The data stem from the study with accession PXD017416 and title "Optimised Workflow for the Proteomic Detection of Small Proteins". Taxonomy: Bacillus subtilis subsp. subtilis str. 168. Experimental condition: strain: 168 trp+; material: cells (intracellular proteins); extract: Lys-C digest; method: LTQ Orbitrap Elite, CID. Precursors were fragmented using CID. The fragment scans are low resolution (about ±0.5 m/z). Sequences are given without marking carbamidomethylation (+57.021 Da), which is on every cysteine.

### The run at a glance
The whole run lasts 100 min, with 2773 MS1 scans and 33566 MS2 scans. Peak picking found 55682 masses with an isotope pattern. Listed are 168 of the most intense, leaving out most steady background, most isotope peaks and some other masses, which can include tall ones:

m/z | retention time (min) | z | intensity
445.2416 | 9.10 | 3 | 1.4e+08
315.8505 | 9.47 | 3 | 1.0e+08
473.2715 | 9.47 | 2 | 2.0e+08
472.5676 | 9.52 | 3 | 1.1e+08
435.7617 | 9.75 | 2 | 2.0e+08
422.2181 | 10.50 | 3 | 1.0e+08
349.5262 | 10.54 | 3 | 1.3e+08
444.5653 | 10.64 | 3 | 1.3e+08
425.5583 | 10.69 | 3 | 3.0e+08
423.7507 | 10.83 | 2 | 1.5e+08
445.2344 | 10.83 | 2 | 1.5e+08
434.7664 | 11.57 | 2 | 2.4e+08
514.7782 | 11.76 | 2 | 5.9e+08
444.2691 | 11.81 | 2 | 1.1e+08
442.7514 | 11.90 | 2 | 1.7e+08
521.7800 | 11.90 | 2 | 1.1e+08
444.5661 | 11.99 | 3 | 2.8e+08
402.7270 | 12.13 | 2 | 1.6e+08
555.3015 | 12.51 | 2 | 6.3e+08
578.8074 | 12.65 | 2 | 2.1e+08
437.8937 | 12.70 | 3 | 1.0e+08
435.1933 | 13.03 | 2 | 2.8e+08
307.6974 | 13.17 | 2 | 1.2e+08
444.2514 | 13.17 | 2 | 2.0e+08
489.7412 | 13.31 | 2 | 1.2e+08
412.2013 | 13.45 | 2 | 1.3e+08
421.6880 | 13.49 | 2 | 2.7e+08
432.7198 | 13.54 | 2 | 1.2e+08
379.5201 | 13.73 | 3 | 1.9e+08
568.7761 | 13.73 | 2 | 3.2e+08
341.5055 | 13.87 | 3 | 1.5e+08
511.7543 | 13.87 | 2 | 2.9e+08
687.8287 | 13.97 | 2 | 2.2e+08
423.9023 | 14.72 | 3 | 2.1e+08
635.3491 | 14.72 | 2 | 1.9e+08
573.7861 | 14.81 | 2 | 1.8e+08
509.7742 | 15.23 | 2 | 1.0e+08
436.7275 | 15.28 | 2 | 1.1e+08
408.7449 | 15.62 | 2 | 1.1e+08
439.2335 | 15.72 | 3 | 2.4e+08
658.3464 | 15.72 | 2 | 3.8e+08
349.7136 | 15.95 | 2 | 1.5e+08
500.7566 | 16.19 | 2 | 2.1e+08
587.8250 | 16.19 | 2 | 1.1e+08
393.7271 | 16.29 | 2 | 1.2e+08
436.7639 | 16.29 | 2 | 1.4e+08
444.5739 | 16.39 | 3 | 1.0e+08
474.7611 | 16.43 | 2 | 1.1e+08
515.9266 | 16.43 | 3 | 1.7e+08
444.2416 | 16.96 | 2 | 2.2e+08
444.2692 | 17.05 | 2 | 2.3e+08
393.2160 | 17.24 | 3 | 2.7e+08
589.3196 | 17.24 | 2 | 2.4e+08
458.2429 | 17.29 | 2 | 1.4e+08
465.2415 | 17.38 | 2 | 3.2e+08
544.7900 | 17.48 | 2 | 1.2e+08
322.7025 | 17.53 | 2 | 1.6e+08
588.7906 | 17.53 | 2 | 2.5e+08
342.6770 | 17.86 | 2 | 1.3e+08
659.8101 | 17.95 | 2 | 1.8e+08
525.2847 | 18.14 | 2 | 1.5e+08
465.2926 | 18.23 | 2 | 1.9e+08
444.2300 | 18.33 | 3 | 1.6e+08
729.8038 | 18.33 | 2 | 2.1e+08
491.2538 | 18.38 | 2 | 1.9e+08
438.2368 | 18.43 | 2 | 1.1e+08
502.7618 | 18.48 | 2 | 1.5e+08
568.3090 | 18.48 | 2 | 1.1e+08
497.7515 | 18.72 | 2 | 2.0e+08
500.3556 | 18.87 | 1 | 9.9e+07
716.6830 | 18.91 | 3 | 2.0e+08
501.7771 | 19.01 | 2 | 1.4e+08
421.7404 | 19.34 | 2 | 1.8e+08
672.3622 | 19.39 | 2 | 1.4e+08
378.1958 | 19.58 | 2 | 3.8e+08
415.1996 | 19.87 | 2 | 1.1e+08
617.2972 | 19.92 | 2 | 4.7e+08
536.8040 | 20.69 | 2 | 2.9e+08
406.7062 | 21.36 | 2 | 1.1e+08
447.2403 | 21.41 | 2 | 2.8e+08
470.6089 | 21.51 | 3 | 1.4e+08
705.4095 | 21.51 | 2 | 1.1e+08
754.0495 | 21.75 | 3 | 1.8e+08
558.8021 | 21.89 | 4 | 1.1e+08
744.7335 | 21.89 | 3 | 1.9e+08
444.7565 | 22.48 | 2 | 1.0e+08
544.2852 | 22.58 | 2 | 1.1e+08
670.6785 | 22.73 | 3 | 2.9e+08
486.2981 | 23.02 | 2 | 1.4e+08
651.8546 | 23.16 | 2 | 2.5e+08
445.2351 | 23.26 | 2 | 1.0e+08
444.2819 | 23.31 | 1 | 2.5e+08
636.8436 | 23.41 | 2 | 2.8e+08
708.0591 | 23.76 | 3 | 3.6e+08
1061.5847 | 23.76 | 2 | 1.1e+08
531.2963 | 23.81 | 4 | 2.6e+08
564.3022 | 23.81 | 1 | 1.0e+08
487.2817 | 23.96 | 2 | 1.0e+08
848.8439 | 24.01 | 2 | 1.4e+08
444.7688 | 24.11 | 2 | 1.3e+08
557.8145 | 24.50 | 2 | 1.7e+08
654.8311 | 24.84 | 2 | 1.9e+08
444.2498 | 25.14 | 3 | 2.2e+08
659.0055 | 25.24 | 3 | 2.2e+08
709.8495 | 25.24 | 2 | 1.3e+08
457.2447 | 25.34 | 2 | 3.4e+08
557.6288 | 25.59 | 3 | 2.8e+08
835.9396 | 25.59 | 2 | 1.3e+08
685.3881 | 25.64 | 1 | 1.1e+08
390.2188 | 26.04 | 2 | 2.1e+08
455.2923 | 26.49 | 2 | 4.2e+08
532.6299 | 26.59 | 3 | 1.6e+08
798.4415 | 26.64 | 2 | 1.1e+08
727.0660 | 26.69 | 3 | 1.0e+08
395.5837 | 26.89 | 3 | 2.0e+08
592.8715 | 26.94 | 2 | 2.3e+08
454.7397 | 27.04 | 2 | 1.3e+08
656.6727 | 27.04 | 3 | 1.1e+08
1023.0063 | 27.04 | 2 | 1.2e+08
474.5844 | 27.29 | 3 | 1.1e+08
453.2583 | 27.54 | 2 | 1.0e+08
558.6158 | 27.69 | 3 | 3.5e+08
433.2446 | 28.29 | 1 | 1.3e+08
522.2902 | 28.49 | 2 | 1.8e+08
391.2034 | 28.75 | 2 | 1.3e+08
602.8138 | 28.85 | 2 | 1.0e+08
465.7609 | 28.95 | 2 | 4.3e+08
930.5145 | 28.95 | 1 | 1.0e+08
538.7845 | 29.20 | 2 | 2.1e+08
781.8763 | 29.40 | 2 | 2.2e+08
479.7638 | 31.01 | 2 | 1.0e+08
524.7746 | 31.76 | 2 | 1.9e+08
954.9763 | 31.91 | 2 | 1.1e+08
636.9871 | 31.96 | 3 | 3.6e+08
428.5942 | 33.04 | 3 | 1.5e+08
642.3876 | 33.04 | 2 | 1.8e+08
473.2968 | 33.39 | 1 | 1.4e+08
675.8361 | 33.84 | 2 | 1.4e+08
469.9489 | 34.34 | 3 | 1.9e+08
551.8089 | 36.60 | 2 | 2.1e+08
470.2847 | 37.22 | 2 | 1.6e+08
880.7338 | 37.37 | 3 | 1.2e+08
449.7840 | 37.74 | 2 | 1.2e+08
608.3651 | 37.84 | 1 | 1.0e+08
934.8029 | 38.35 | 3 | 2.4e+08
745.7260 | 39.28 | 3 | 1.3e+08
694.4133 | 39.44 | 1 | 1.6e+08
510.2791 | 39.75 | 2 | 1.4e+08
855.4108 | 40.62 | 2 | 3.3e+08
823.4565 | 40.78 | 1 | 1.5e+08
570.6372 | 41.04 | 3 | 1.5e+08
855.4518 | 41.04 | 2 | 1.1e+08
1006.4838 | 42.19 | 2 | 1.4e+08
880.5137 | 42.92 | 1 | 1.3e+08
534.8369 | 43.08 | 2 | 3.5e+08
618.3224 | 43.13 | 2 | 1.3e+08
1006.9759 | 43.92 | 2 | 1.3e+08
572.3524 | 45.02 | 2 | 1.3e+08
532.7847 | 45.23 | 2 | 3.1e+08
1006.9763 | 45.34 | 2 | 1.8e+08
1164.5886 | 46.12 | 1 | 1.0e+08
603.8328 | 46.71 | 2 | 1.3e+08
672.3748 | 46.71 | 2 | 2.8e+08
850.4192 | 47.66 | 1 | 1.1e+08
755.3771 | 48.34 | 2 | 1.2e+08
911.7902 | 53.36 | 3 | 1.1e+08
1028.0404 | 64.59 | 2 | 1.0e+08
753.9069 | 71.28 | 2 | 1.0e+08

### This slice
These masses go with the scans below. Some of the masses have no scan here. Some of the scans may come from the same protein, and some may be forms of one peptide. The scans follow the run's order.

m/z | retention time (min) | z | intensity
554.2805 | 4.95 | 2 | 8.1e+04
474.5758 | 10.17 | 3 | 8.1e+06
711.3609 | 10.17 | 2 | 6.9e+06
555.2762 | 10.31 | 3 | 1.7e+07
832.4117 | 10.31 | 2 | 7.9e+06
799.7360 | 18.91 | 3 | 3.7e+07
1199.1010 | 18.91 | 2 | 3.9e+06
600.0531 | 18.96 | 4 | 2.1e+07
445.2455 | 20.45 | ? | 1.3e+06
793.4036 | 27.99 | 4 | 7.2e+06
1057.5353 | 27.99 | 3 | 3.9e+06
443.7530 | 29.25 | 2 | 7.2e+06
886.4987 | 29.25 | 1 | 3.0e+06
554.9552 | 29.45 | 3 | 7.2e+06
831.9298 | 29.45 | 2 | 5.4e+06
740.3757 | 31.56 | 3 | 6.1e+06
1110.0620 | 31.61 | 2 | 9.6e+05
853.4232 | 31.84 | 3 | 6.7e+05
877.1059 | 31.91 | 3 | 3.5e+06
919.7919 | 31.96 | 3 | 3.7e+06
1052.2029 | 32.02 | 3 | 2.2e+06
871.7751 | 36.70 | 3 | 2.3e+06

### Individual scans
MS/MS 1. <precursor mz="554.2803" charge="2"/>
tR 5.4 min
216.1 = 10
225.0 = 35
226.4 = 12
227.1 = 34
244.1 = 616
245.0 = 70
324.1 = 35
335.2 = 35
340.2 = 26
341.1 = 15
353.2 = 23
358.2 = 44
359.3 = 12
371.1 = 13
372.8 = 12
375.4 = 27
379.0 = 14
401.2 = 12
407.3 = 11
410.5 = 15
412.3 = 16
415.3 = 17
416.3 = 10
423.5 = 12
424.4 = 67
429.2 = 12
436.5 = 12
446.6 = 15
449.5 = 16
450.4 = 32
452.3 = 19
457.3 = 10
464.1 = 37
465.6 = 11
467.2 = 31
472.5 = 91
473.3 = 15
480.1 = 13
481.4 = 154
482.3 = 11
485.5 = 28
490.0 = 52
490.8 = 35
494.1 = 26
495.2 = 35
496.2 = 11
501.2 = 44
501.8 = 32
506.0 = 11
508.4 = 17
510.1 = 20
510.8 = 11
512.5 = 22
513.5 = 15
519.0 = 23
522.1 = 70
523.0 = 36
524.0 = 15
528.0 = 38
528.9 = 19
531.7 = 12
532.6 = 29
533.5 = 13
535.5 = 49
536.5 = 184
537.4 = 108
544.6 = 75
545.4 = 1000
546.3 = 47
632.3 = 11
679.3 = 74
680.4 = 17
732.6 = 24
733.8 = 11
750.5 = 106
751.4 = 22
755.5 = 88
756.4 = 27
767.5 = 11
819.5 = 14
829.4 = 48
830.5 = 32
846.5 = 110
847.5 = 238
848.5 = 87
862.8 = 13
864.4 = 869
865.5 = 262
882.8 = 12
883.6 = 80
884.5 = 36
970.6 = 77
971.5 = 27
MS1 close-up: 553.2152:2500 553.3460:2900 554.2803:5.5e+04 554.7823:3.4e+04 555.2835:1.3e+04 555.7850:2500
Ranking: {"HSKPTQANPQ": "99%"}
Source protein: Large ribosomal subunit protein uL24 (rplX, P0CI78)
Annotated peaks:
545.4 precursor-H2O^2
864.4 b8
244.1 y2
847.5 b8-NH3
481.4 b9^2
846.5 b8-H2O
750.5 b7
472.5 b9-H2O^2
755.5 y7
848.5 b8-NH3 M+1
883.6 y8
970.6 y9
679.3 b6
358.2 y3
884.5 y8 M+1
335.2 b3-H2O
227.1 y2-NH3
450.4 b4
971.5 y9 M+1
756.4 y7 M+1
353.2 b3
751.4 b7 M+1
680.4 b6 M+1
359.3 y3 M+1

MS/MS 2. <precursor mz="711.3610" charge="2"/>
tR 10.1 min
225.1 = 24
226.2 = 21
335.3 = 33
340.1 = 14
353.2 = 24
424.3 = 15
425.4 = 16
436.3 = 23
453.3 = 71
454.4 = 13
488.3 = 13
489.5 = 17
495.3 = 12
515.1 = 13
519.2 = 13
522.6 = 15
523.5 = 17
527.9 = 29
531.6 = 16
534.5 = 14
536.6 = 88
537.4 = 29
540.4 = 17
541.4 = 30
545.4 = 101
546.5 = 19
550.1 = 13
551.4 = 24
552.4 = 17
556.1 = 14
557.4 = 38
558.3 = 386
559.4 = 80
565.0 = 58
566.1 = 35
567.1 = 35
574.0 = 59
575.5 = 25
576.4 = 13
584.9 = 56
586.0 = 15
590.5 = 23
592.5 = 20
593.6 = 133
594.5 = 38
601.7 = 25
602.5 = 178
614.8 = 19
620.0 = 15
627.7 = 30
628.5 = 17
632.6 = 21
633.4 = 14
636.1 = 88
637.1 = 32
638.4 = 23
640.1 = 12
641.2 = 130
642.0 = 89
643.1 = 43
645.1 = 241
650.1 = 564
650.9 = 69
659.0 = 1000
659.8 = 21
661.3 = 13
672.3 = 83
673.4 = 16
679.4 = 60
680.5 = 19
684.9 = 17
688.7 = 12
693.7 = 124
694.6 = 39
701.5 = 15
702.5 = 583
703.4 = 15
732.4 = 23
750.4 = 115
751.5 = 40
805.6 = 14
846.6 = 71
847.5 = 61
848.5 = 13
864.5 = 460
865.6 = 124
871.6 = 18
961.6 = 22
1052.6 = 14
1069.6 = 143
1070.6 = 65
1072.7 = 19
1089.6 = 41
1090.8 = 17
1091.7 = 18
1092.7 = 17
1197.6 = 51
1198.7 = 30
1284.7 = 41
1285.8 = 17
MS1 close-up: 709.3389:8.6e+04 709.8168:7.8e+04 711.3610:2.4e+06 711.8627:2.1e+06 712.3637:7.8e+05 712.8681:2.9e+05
Against scan 1, the neutral mass is about 314.16 Da heavier. The peaks in common include that scan's b3, b6, b7 and b8. Moved by the same mass: scan 1's y2 to 558.3 (y6 here), y3 to 672.3 (y7 here), y7 to 1069.6 (y11 here), y8 to 1197.6 (y12 here), y9 to 1284.7 (y13 here).
Ranking: {"HSKPTQANPQGGIS": "99%"}
Source protein: Large ribosomal subunit protein uL24 (rplX, P0CI78)
Annotated peaks:
659.0 b13^2
702.5 precursor-H2O^2
864.5 b8
558.3 y6
602.5 b12^2
1069.6 y11
865.6 b8 M+1
750.4 b7
545.4 b10^2
672.3 y7
559.4 y6 M+1
846.6 b8-H2O
1070.6 y11 M+1
679.4 b6
1197.6 y12
1284.7 y13
1089.6 b10
751.5 b7 M+1
335.3 b3-H2O
541.4 y6-NH3
1198.7 y12 M+1
353.2 b3
225.1 b2
551.4 b5
732.4 b7-H2O
961.6 b9
680.5 b6 M+1
1285.8 y13 M+1
1090.8 b10 M+1
673.4 y7 M+1

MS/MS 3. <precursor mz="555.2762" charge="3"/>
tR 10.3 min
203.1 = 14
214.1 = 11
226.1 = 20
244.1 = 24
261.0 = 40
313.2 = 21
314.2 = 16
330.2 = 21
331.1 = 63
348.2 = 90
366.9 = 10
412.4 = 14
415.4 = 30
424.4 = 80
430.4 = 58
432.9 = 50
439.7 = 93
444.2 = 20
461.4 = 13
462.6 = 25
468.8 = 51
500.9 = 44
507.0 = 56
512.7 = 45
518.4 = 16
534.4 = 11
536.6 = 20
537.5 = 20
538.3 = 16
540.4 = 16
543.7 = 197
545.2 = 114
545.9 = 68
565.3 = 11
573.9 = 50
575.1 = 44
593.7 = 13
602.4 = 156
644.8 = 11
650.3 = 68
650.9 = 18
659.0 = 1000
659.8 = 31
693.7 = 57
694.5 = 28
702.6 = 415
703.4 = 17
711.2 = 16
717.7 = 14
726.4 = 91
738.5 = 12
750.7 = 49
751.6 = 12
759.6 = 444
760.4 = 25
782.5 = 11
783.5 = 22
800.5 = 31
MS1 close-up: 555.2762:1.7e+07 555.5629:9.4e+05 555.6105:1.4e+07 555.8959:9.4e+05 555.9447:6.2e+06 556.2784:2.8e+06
Relative to scan 2, the neutral mass is about 242.10 Da heavier. Shared peaks include that scan's b10^2, b12^2 and b13^2. Moved by the same mass: scan 2's y6 to 800.5 (y8 here).
Ranking: {"HSKPTQANPQGGISNQ": "99%"}
Source protein: Large ribosomal subunit protein uL24 (rplX, P0CI78)
Annotated peaks:
659.0 b13^2
759.6 b15^2
702.6 b14^2
602.4 b12^2
545.2 b10^2
439.7 b13^3
348.2 y3
573.9 b11^2
432.9 b8^2
261.0 y2
800.5 y8
244.1 y2-NH3

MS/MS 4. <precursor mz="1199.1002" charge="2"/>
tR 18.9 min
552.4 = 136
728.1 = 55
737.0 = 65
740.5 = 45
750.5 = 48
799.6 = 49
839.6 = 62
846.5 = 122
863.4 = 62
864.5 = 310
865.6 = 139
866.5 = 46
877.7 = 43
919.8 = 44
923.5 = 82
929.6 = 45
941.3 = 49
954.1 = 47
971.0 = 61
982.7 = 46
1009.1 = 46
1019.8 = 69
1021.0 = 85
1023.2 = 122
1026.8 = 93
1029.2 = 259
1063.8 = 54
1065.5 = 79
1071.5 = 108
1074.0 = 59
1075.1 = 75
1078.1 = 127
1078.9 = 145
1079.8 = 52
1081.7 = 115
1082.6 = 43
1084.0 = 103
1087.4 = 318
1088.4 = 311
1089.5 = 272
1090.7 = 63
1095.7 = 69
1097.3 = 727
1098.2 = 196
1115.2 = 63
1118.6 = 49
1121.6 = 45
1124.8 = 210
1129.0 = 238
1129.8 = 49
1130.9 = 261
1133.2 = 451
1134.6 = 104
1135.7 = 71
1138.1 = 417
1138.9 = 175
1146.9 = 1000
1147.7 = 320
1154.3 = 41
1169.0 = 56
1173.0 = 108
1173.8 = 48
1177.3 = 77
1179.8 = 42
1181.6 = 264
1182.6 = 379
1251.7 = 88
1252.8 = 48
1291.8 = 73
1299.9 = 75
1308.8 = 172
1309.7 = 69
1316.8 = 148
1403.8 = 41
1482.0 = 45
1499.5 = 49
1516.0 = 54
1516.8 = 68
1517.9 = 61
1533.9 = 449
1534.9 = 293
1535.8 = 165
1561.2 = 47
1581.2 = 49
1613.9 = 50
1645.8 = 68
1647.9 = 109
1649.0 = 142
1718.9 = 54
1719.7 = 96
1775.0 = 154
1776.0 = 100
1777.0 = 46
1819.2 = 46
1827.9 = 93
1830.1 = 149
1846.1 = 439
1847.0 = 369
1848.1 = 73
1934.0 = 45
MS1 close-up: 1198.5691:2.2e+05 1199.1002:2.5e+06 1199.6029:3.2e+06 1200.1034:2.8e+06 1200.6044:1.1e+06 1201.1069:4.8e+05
Compared with scan 2, the neutral mass is about 975.48 Da heavier. Shared peaks include scan 2's b7 and b8. Shifted by that mass, divided by the ion's charge: scan 2's b13^2 to 1146.9 (b22^2 here), y6 to 1533.9 (y15 here), y7 to 1647.9 (y16 here).
Ranking: {"HSKPTQANPQGGISNQEAPIHVS": "99%"}
Source protein: Large ribosomal subunit protein uL24 (rplX, P0CI78)
Annotated peaks:
1146.9 b22^2
1097.3 b21^2
1533.9 y15
1846.1 b18
1847.0 y18
1087.4 y21^2
864.5 b8
1534.9 y15 M+1
1130.9 y22^2
1308.8 y13
1775.0 b17
1316.8 b13
865.6 b8 M+1
552.4 y5
1023.2 y20^2
846.5 b8-H2O
1081.7 y10
1647.9 y16
1071.5 b10-H2O
1776.0 b17 M+1
1827.9 b18-H2O
1251.7 y12
1299.9 b13-NH3
1848.1 y18 M+1
1291.8 y13-NH3
1309.7 y13 M+1
1516.8 y15-NH3
1645.8 b16
863.4 y8-NH3
1517.9 b15
1718.9 y17
750.5 b7
1252.8 y12 M+1
1082.6 y10 M+1
1403.8 b14

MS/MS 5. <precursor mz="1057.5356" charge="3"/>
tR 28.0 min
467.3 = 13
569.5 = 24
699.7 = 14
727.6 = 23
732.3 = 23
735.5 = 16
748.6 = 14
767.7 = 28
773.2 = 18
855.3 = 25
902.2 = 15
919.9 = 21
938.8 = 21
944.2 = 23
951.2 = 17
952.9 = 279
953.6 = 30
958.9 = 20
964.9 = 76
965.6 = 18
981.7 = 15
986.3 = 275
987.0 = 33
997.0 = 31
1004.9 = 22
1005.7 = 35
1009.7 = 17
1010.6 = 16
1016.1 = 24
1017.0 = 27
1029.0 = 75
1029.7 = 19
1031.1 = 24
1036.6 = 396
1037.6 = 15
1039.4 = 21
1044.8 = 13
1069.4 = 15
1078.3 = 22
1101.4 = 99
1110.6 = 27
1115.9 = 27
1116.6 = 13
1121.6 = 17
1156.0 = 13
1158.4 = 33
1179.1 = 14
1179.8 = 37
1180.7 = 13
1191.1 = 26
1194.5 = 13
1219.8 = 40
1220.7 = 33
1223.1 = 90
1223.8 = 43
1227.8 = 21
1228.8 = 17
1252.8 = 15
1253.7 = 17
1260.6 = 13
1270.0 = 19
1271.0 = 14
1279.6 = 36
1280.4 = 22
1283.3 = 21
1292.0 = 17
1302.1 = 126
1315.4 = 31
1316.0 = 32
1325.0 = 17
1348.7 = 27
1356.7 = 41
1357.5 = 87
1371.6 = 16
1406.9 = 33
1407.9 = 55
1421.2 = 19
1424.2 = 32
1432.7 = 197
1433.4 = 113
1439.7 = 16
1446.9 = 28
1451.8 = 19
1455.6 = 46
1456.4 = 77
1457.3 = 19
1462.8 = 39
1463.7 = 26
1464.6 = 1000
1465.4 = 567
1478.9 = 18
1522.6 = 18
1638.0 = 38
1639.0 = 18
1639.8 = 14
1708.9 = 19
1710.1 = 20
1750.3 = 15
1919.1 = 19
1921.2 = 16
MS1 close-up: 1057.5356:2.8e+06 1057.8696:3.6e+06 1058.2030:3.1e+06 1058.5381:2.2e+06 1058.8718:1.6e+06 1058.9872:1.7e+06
Ranking: {"SKPTQANPQGGISNQEAPIHVSNVM(ox)PLDPK": "99%"}
Source protein: Large ribosomal subunit protein uL24 (rplX, P0CI78)
Annotated peaks:
1464.6 b28^2
952.9 y17^2 or b9
986.3 y28^3
1302.1 b25^2
1101.4 y21-H2O^2
1223.1 y23^2
1462.8 y13
1638.0 b16
1179.8 b12
1406.9 b27^2
997.0 y18^2
1315.4 y25^2
767.7 y14^2
1115.9 y10
1463.7 y13 M+1
855.3 b17^2
569.5 y5
727.6 b7
944.2 y17-H2O^2
1078.3 b21^2
1639.0 b16 M+1
1180.7 b12 M+1

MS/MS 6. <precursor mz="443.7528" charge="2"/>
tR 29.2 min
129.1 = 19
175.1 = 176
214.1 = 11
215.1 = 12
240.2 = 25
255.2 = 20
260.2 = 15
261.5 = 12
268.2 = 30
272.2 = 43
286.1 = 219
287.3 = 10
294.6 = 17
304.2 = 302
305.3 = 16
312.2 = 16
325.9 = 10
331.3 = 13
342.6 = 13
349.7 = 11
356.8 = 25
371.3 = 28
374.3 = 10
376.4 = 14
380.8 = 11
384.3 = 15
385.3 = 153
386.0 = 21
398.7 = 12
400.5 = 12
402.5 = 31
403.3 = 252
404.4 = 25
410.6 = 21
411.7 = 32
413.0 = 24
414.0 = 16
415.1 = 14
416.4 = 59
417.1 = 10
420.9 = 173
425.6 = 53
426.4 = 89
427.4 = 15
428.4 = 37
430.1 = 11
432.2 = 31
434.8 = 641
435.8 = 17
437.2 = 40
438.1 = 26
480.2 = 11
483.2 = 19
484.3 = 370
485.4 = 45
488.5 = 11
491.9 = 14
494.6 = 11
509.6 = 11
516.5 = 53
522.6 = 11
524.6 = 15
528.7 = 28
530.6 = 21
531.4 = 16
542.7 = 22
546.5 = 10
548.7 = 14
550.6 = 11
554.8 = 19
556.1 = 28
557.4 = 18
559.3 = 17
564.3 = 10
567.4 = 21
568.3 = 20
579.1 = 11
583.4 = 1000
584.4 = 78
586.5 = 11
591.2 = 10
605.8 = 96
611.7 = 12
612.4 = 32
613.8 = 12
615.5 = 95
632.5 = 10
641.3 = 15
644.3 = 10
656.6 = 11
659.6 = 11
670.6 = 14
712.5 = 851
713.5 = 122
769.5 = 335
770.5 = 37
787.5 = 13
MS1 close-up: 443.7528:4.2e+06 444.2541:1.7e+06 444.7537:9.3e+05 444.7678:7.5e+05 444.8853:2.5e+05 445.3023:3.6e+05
Ranking: {"DRVLVEGV": "99%"}
Source protein: Large ribosomal subunit protein uL24 (rplX, P0CI78)
Annotated peaks:
583.4 b5
712.5 b6
434.8 precursor-H2O^2
484.3 b4
769.5 b7
304.2 y3
403.3 y4
286.1 y3-H2O
175.1 y2
385.3 y4-H2O or b7^2
713.5 b6 M+1
615.5 y6
584.4 b5 M+1
516.5 y5
485.4 b4 M+1
272.2 b2
770.5 b7 M+1
371.3 b3
404.4 y4 M+1
255.2 b2-NH3

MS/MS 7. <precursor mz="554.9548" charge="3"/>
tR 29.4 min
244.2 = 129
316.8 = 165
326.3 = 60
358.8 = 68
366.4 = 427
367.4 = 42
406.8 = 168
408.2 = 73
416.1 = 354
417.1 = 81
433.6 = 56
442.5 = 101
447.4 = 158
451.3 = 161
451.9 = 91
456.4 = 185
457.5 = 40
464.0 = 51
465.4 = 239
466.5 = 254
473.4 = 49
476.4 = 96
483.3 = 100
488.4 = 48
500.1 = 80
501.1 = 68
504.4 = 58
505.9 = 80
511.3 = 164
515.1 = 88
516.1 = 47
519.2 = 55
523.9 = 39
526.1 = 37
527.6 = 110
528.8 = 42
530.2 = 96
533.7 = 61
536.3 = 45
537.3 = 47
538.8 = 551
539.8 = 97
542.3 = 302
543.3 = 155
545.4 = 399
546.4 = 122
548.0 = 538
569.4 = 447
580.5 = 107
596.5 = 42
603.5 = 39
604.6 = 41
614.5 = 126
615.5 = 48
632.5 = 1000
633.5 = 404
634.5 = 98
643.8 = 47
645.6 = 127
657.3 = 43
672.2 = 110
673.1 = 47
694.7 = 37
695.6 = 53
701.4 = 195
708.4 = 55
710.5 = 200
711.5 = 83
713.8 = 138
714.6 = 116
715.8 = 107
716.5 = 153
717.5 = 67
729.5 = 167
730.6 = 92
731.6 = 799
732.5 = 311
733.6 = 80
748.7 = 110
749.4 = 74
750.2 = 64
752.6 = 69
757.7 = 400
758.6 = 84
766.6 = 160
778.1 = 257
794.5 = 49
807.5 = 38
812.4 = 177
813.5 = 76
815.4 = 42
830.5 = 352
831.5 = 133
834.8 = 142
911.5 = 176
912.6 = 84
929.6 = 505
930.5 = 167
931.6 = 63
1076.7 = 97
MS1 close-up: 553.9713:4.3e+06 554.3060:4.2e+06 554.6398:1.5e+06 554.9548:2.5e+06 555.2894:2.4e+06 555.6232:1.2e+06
Compared with scan 5, the neutral mass is about 1507.74 Da lighter. Recurring here: that scan's y5. Moved by the same mass, divided by the ion's charge: that scan's b25^2 to 548.0 (b10^2 here), b28^2 to 710.5 (b13^2 here).
Ranking: {"EAPIHVSNVM(ox)PLDPK": "98%"}
Source protein: Large ribosomal subunit protein uL24 (rplX, P0CI78)
Annotated peaks:
538.8 b10-H2O^2
548.0 b10^2
929.6 y8
569.4 y5
465.4 y8^2 or b9-H2O^2
710.5 b13^2
930.5 y8 M+1
716.5 y6
244.2 y2
530.2 b5-H2O
408.2 y7^2
717.5 y6 M+1
596.5 b11^2
815.4 y7

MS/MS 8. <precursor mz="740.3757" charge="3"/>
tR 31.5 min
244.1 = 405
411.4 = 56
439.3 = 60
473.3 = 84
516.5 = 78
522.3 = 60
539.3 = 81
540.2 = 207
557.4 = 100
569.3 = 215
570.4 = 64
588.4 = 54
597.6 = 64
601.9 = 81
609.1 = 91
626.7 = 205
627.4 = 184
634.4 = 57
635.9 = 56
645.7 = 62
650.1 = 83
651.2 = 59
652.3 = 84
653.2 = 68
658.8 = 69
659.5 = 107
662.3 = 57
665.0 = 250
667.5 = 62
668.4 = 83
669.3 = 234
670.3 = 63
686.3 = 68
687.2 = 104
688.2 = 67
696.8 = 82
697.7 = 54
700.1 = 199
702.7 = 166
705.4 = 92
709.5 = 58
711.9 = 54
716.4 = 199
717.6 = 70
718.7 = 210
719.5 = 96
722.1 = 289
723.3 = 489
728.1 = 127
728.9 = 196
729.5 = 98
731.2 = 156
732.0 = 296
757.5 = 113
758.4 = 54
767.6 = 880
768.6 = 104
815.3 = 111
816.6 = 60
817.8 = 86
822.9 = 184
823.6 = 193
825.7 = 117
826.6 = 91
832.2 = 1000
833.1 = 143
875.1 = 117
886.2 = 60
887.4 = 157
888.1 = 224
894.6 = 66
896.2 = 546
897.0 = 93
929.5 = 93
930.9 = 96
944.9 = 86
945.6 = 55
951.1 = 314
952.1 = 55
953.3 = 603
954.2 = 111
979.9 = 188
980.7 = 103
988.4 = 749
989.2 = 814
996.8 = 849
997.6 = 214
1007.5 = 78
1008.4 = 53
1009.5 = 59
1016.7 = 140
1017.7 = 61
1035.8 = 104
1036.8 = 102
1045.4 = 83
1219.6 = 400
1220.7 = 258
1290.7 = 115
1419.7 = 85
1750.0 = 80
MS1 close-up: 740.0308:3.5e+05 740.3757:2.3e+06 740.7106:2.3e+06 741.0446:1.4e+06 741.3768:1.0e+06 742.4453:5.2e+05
Against scan 7, this peptide measures about 556.26 Da heavier. The peaks in common include scan 7's y2, y5, y6, y7 and y8. Shifted by that mass, divided by the ion's charge: scan 7's b10^2 to 825.7 (b16^2 here), b13^2 to 988.4 (b19^2 here).
Ranking: {"GGISNQEAPIHVSNVM(ox)PLDPK": "99%"}
Source protein: Large ribosomal subunit protein uL24 (rplX, P0CI78)
Annotated peaks:
832.2 y15^2
767.6 y14^2
996.8 y18^2
988.4 b19^2
953.3 y17^2
896.2 y16^2
244.1 y2
732.0 y13^2
665.0 y18^3
669.3 b7-NH3
569.3 y5
540.2 b6-NH3
626.7 y11^2
716.4 y6
702.7 y19^3 or b14^2
1016.7 y9
825.7 b16^2
1290.7 b13
757.5 b8
815.3 y7
557.4 b6
930.9 b18^2
929.5 y8
668.4 b7-H2O
539.3 b6-H2O
686.3 b7
570.4 y5 M+1
670.3 b7-NH3 M+1
1017.7 y9 M+1
411.4 b5-H2O
635.9 y17^3
758.4 b8 M+1

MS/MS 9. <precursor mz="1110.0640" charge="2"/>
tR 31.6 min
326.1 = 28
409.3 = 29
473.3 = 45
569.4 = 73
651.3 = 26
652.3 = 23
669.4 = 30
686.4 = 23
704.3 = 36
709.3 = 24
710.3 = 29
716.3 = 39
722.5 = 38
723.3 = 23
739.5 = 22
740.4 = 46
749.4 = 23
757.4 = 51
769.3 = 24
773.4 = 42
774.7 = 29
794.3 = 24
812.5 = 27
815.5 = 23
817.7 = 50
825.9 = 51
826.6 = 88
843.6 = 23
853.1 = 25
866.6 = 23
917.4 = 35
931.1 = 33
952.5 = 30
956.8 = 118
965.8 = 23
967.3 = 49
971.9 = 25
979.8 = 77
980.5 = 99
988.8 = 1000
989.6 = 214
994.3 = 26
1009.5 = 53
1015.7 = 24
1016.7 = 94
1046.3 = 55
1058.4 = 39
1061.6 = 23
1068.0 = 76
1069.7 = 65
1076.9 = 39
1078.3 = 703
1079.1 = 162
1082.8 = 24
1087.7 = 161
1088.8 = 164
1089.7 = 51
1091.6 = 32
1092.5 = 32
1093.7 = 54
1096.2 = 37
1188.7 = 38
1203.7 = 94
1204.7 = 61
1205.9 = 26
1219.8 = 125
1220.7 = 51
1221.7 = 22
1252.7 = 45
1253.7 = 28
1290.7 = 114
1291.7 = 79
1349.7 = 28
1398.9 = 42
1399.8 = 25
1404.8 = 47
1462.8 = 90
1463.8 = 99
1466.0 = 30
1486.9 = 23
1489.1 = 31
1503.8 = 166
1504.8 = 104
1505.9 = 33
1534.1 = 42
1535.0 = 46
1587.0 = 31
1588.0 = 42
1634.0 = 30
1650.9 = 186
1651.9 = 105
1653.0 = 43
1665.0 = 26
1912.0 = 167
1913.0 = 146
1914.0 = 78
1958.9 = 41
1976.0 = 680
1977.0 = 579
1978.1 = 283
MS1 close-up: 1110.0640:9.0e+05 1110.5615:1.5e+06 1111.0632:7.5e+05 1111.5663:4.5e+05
Same neutral mass as scan 8, in a different charge state and at about the same time. Shared peaks include scan 8's b7, b8, b13, b19^2, y5, y6, y7 and y9.
Ranking: {"GGISNQEAPIHVSNVM(ox)PLDPK": "99%"}
Source protein: Large ribosomal subunit protein uL24 (rplX, P0CI78)
Annotated peaks:
988.8 b19^2
1976.0 b19
1977.0 b19 M+1
1650.9 b16
1503.8 b15
1087.7 b11-NH3
1290.7 b13
1651.9 b16 M+1
1504.8 b15 M+1
1463.8 y13 M+1
1016.7 y9
1203.7 b12
1462.8 y13
1291.7 b13 M+1
569.4 y5
1204.7 b12 M+1
757.4 b8
1404.8 b14
740.4 b8-NH3
1252.7 y11
716.3 y6
669.4 b7-NH3
1253.7 y11 M+1
1486.9 b15-NH3
686.4 b7
815.5 y7
739.5 b8-H2O

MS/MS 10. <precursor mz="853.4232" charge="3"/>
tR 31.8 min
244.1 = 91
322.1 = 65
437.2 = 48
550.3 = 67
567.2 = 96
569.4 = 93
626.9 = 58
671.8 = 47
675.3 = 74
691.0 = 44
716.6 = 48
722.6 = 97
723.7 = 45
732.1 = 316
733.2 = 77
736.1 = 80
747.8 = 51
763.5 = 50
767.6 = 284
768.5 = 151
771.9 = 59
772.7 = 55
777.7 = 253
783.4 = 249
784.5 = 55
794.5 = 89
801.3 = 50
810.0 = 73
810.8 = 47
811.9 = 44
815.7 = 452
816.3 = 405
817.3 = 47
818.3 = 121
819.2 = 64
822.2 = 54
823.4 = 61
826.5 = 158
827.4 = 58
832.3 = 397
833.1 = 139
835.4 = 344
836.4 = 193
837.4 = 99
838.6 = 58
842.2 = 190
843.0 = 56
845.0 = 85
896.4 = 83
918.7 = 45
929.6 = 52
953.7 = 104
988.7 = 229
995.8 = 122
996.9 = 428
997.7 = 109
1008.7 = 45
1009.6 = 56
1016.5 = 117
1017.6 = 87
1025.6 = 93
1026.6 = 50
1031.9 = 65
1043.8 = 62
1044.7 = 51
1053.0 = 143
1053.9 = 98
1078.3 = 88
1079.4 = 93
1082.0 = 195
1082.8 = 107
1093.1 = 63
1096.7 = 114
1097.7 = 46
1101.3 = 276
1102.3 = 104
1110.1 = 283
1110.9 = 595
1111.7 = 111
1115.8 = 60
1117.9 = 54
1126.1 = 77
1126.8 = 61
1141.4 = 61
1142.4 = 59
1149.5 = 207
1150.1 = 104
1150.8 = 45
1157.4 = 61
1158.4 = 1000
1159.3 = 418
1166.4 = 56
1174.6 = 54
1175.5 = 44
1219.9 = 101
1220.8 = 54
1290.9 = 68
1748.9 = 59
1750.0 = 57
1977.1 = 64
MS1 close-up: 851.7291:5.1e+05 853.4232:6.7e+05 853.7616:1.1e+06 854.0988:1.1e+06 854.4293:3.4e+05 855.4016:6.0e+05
Against scan 9, this peptide measures about 339.13 Da heavier. The peaks in common include that scan's y5 and y9. Moved by the same mass, divided by the ion's charge: that scan's b7 to 1025.6 (b10 here), b8 to 1096.7 (b11 here), b19^2 to 1158.4 (b22^2 here).
Ranking: {"NPQGGISNQEAPIHVSNVM(ox)PLDPK": "99%"}
Source protein: Large ribosomal subunit protein uL24 (rplX, P0CI78)
Annotated peaks:
1158.4 b22^2
815.7 b16^2 or y23^3
996.9 y18^2
832.3 y15^2
732.1 y13^2
767.6 y14^2
1110.1 y21^2
783.4 y22^3
1149.5 b22-H2O^2 or b22-NH3^2
1082.0 y20^2
1053.0 y19^2
995.8 b19^2
1016.5 y9
1096.7 b11
722.6 b14^2
567.2 b6
1025.6 b10
569.4 y5
1079.4 b11-NH3
244.1 y2
1078.3 b11-H2O
1017.6 y9 M+1
896.4 b9
550.3 b6-NH3
322.1 b3-H2O
1115.8 y10
771.9 b15^2
626.9 y11^2
929.6 y8
1026.6 b10 M+1
437.2 b5-NH3
1097.7 b11 M+1

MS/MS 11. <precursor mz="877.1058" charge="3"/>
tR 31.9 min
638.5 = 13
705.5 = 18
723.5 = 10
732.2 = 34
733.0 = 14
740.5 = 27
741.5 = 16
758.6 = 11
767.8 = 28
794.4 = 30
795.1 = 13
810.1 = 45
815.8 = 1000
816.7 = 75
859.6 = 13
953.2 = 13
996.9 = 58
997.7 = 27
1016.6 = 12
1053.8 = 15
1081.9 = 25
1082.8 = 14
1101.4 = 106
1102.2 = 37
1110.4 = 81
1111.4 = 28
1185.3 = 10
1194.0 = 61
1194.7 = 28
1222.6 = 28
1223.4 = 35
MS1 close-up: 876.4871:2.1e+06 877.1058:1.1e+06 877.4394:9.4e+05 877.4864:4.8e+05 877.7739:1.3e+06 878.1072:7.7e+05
Compared with scan 10, this peptide measures about 71.05 Da heavier. Shared peaks include scan 10's y13^2, y20^2 and y21^2.
Ranking: {"ANPQGGISNQEAPIHVSNVM(ox)PLDPK": "90%"}
Source protein: Large ribosomal subunit protein uL24 (rplX, P0CI78)
Annotated peaks:
815.8 y23^3
1101.4 y21-H2O^2 or y21-NH3^2
1110.4 y21^2
732.2 y13^2
1222.6 y23^2
740.5 y21^3
1081.9 y20^2

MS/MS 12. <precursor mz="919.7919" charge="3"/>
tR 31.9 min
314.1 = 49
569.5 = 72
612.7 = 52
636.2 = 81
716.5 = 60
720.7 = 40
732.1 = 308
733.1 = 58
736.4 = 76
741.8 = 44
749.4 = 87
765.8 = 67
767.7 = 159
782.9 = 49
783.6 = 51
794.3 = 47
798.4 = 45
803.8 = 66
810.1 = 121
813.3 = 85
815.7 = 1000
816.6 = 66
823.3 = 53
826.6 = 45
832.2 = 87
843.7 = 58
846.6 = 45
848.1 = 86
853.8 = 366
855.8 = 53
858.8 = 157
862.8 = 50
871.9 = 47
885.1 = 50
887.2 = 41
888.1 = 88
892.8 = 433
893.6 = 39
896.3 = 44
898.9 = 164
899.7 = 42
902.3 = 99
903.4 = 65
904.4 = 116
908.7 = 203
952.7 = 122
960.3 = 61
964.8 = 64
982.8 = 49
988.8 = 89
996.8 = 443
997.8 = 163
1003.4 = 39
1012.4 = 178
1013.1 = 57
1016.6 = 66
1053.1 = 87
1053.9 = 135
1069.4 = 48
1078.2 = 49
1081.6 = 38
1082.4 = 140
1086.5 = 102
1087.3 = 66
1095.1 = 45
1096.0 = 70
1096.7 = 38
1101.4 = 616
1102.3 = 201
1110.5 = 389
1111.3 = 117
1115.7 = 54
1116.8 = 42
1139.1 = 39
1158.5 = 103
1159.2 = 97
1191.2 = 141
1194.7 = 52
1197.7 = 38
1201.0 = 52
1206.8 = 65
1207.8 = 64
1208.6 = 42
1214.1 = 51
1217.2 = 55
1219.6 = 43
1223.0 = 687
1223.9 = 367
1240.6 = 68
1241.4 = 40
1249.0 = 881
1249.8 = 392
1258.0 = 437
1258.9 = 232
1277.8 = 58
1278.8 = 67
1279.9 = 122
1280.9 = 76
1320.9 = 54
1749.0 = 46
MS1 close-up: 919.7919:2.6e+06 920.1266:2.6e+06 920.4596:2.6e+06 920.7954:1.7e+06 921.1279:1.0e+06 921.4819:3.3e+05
Relative to scan 11, this peptide measures about 128.06 Da heavier. The peaks in common include scan 11's y13^2, y20^2, y21^2 and y23^2.
Ranking: {"QANPQGGISNQEAPIHVSNVM(ox)PLDPK": "99%"}
Source protein: Large ribosomal subunit protein uL24 (rplX, P0CI78)
Annotated peaks:
815.7 y23^3 or y7
1249.0 b24-H2O^2 or b24-NH3^2
1223.0 y23^2
996.8 y18^2
1258.0 b24^2
1110.5 y21^2
853.8 y24^3
732.1 y13^2
1012.4 b20-H2O^2
767.7 y14^2
1191.2 b23-H2O^2
1279.9 y24^2
1053.1 y19^2
832.2 y15^2
749.4 b8-NH3
813.3 b16-NH3^2 or b16-H2O^2
636.2 b7-NH3
1016.6 y9
716.5 y6
1115.7 y10
314.1 b3
798.4 y7-NH3
1095.1 b21^2
1116.8 y10 M+1
1081.6 y20^2

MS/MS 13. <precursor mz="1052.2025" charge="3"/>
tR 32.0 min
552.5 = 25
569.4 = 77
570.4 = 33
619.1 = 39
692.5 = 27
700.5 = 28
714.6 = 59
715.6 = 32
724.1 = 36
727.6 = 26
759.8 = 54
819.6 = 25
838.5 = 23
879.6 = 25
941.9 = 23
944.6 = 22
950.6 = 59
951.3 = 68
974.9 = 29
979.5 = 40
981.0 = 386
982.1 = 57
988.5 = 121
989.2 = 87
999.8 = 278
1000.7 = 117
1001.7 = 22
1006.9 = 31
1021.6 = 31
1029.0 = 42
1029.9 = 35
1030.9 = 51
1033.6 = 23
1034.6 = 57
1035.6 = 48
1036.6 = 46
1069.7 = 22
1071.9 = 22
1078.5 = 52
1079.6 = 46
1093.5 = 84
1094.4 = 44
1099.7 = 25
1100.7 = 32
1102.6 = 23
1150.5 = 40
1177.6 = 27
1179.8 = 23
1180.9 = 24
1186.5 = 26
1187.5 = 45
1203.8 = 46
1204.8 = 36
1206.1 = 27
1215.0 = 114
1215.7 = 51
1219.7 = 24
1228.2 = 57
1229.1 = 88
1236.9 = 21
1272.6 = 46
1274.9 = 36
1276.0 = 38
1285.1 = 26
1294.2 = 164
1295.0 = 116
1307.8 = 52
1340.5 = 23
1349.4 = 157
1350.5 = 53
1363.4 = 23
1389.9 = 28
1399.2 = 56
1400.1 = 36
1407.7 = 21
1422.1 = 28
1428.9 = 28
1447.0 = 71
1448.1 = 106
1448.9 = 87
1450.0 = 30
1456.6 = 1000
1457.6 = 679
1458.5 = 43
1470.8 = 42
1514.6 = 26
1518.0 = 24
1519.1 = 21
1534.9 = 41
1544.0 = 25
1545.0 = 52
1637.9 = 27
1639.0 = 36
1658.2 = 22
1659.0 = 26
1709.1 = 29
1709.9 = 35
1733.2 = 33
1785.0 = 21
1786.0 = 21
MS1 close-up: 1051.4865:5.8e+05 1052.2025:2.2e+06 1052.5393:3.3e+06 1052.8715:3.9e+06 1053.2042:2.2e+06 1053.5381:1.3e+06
Compared with scan 5, the neutral mass is about 16.00 Da lighter. The peaks in common include scan 5's b7, b12, b16 and y5. Shifted by that mass, divided by the ion's charge: that scan's b28^2 to 1456.6, y10 to 1099.7, y13 to 1447.0, y18^2 to 988.5, y23^2 to 1215.0.
Ranking: {"SKPTQANPQGGISNQEAPIHVSNVMPLDPK": "90%"}
Source protein: Large ribosomal subunit protein uL24 (rplX, P0CI78)
Annotated peaks:
1456.6 b28^2
981.0 y28^3
988.5 y18^2
1215.0 y23^2
1093.5 y21-H2O^2 or y21-NH3^2
569.4 y5
1447.0 y13
570.4 y5 M+1
700.5 y6
1637.9 b16
727.6 b7
1099.7 y10
1518.0 y14
1179.8 b12
1236.9 y11
1519.1 y14 M+1

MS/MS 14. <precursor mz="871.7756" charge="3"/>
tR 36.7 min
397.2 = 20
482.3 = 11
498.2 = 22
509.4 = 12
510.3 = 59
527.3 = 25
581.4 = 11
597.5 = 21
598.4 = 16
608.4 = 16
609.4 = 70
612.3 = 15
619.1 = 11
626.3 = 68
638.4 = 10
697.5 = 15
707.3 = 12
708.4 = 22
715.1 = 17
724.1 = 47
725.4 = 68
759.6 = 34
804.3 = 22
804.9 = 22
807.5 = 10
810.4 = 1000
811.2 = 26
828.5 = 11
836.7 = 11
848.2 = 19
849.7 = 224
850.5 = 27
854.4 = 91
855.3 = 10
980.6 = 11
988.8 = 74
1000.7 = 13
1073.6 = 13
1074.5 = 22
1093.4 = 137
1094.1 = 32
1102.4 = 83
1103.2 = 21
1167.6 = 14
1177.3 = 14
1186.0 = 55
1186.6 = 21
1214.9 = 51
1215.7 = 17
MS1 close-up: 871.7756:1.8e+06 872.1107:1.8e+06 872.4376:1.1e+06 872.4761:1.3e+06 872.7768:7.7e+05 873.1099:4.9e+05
Relative to scan 11, this peptide measures about 15.99 Da lighter. Shifted by that mass, divided by the ion's charge: scan 11's y13^2 to 724.1, y21^2 to 1102.4, y23^2 to 1214.9, y23^3 to 810.4.
Ranking: {"ANPQGGISNQEAPIHVSNVMPLDPK": "90%"}
Source protein: Large ribosomal subunit protein uL24 (rplX, P0CI78)
Annotated peaks:
810.4 y23^3
1093.4 y21-H2O^2 or y21-NH3^2
1102.4 y21^2
988.8 y18^2
725.4 b8
1214.9 y23^2
724.1 y13^2
759.6 y14^2
708.4 b8-NH3

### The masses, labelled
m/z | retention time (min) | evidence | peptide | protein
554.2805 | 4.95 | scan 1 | HSKPTQANPQ | rplX
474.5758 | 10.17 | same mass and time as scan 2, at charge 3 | HSKPTQANPQGGIS | rplX
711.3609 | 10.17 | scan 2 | HSKPTQANPQGGIS | rplX
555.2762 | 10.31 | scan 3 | HSKPTQANPQGGISNQ | rplX
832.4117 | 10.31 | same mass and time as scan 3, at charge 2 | HSKPTQANPQGGISNQ | rplX
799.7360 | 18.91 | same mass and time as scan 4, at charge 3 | HSKPTQANPQGGISNQEAPIHVS | rplX
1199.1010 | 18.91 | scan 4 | HSKPTQANPQGGISNQEAPIHVS | rplX
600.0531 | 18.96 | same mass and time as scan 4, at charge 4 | HSKPTQANPQGGISNQEAPIHVS | rplX
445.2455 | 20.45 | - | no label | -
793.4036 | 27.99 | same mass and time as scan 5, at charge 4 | SKPTQANPQGGISNQEAPIHVSNVM(ox)PLDPK | rplX
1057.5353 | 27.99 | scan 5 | SKPTQANPQGGISNQEAPIHVSNVM(ox)PLDPK | rplX
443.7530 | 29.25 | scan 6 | DRVLVEGV | rplX
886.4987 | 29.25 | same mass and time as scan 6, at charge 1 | DRVLVEGV | rplX
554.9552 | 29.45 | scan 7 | EAPIHVSNVM(ox)PLDPK | rplX
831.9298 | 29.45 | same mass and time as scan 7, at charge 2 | EAPIHVSNVM(ox)PLDPK | rplX
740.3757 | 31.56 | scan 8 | GGISNQEAPIHVSNVM(ox)PLDPK | rplX
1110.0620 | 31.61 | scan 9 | GGISNQEAPIHVSNVM(ox)PLDPK | rplX
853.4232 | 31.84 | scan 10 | NPQGGISNQEAPIHVSNVM(ox)PLDPK | rplX
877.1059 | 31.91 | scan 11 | ANPQGGISNQEAPIHVSNVM(ox)PLDPK | rplX
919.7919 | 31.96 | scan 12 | QANPQGGISNQEAPIHVSNVM(ox)PLDPK | rplX
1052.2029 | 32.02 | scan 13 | SKPTQANPQGGISNQEAPIHVSNVMPLDPK | rplX
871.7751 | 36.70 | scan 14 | ANPQGGISNQEAPIHVSNVMPLDPK | rplX

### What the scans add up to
- Scans 1, 2, 3, 4, 5, 6, 7, 8, 9, 10, 11, 12, 13 and 14: 11 peptides of Large ribosomal subunit protein uL24 (rplX, P0CI78). These scans cover residues 31-38 and 44-74 of its 103 residues.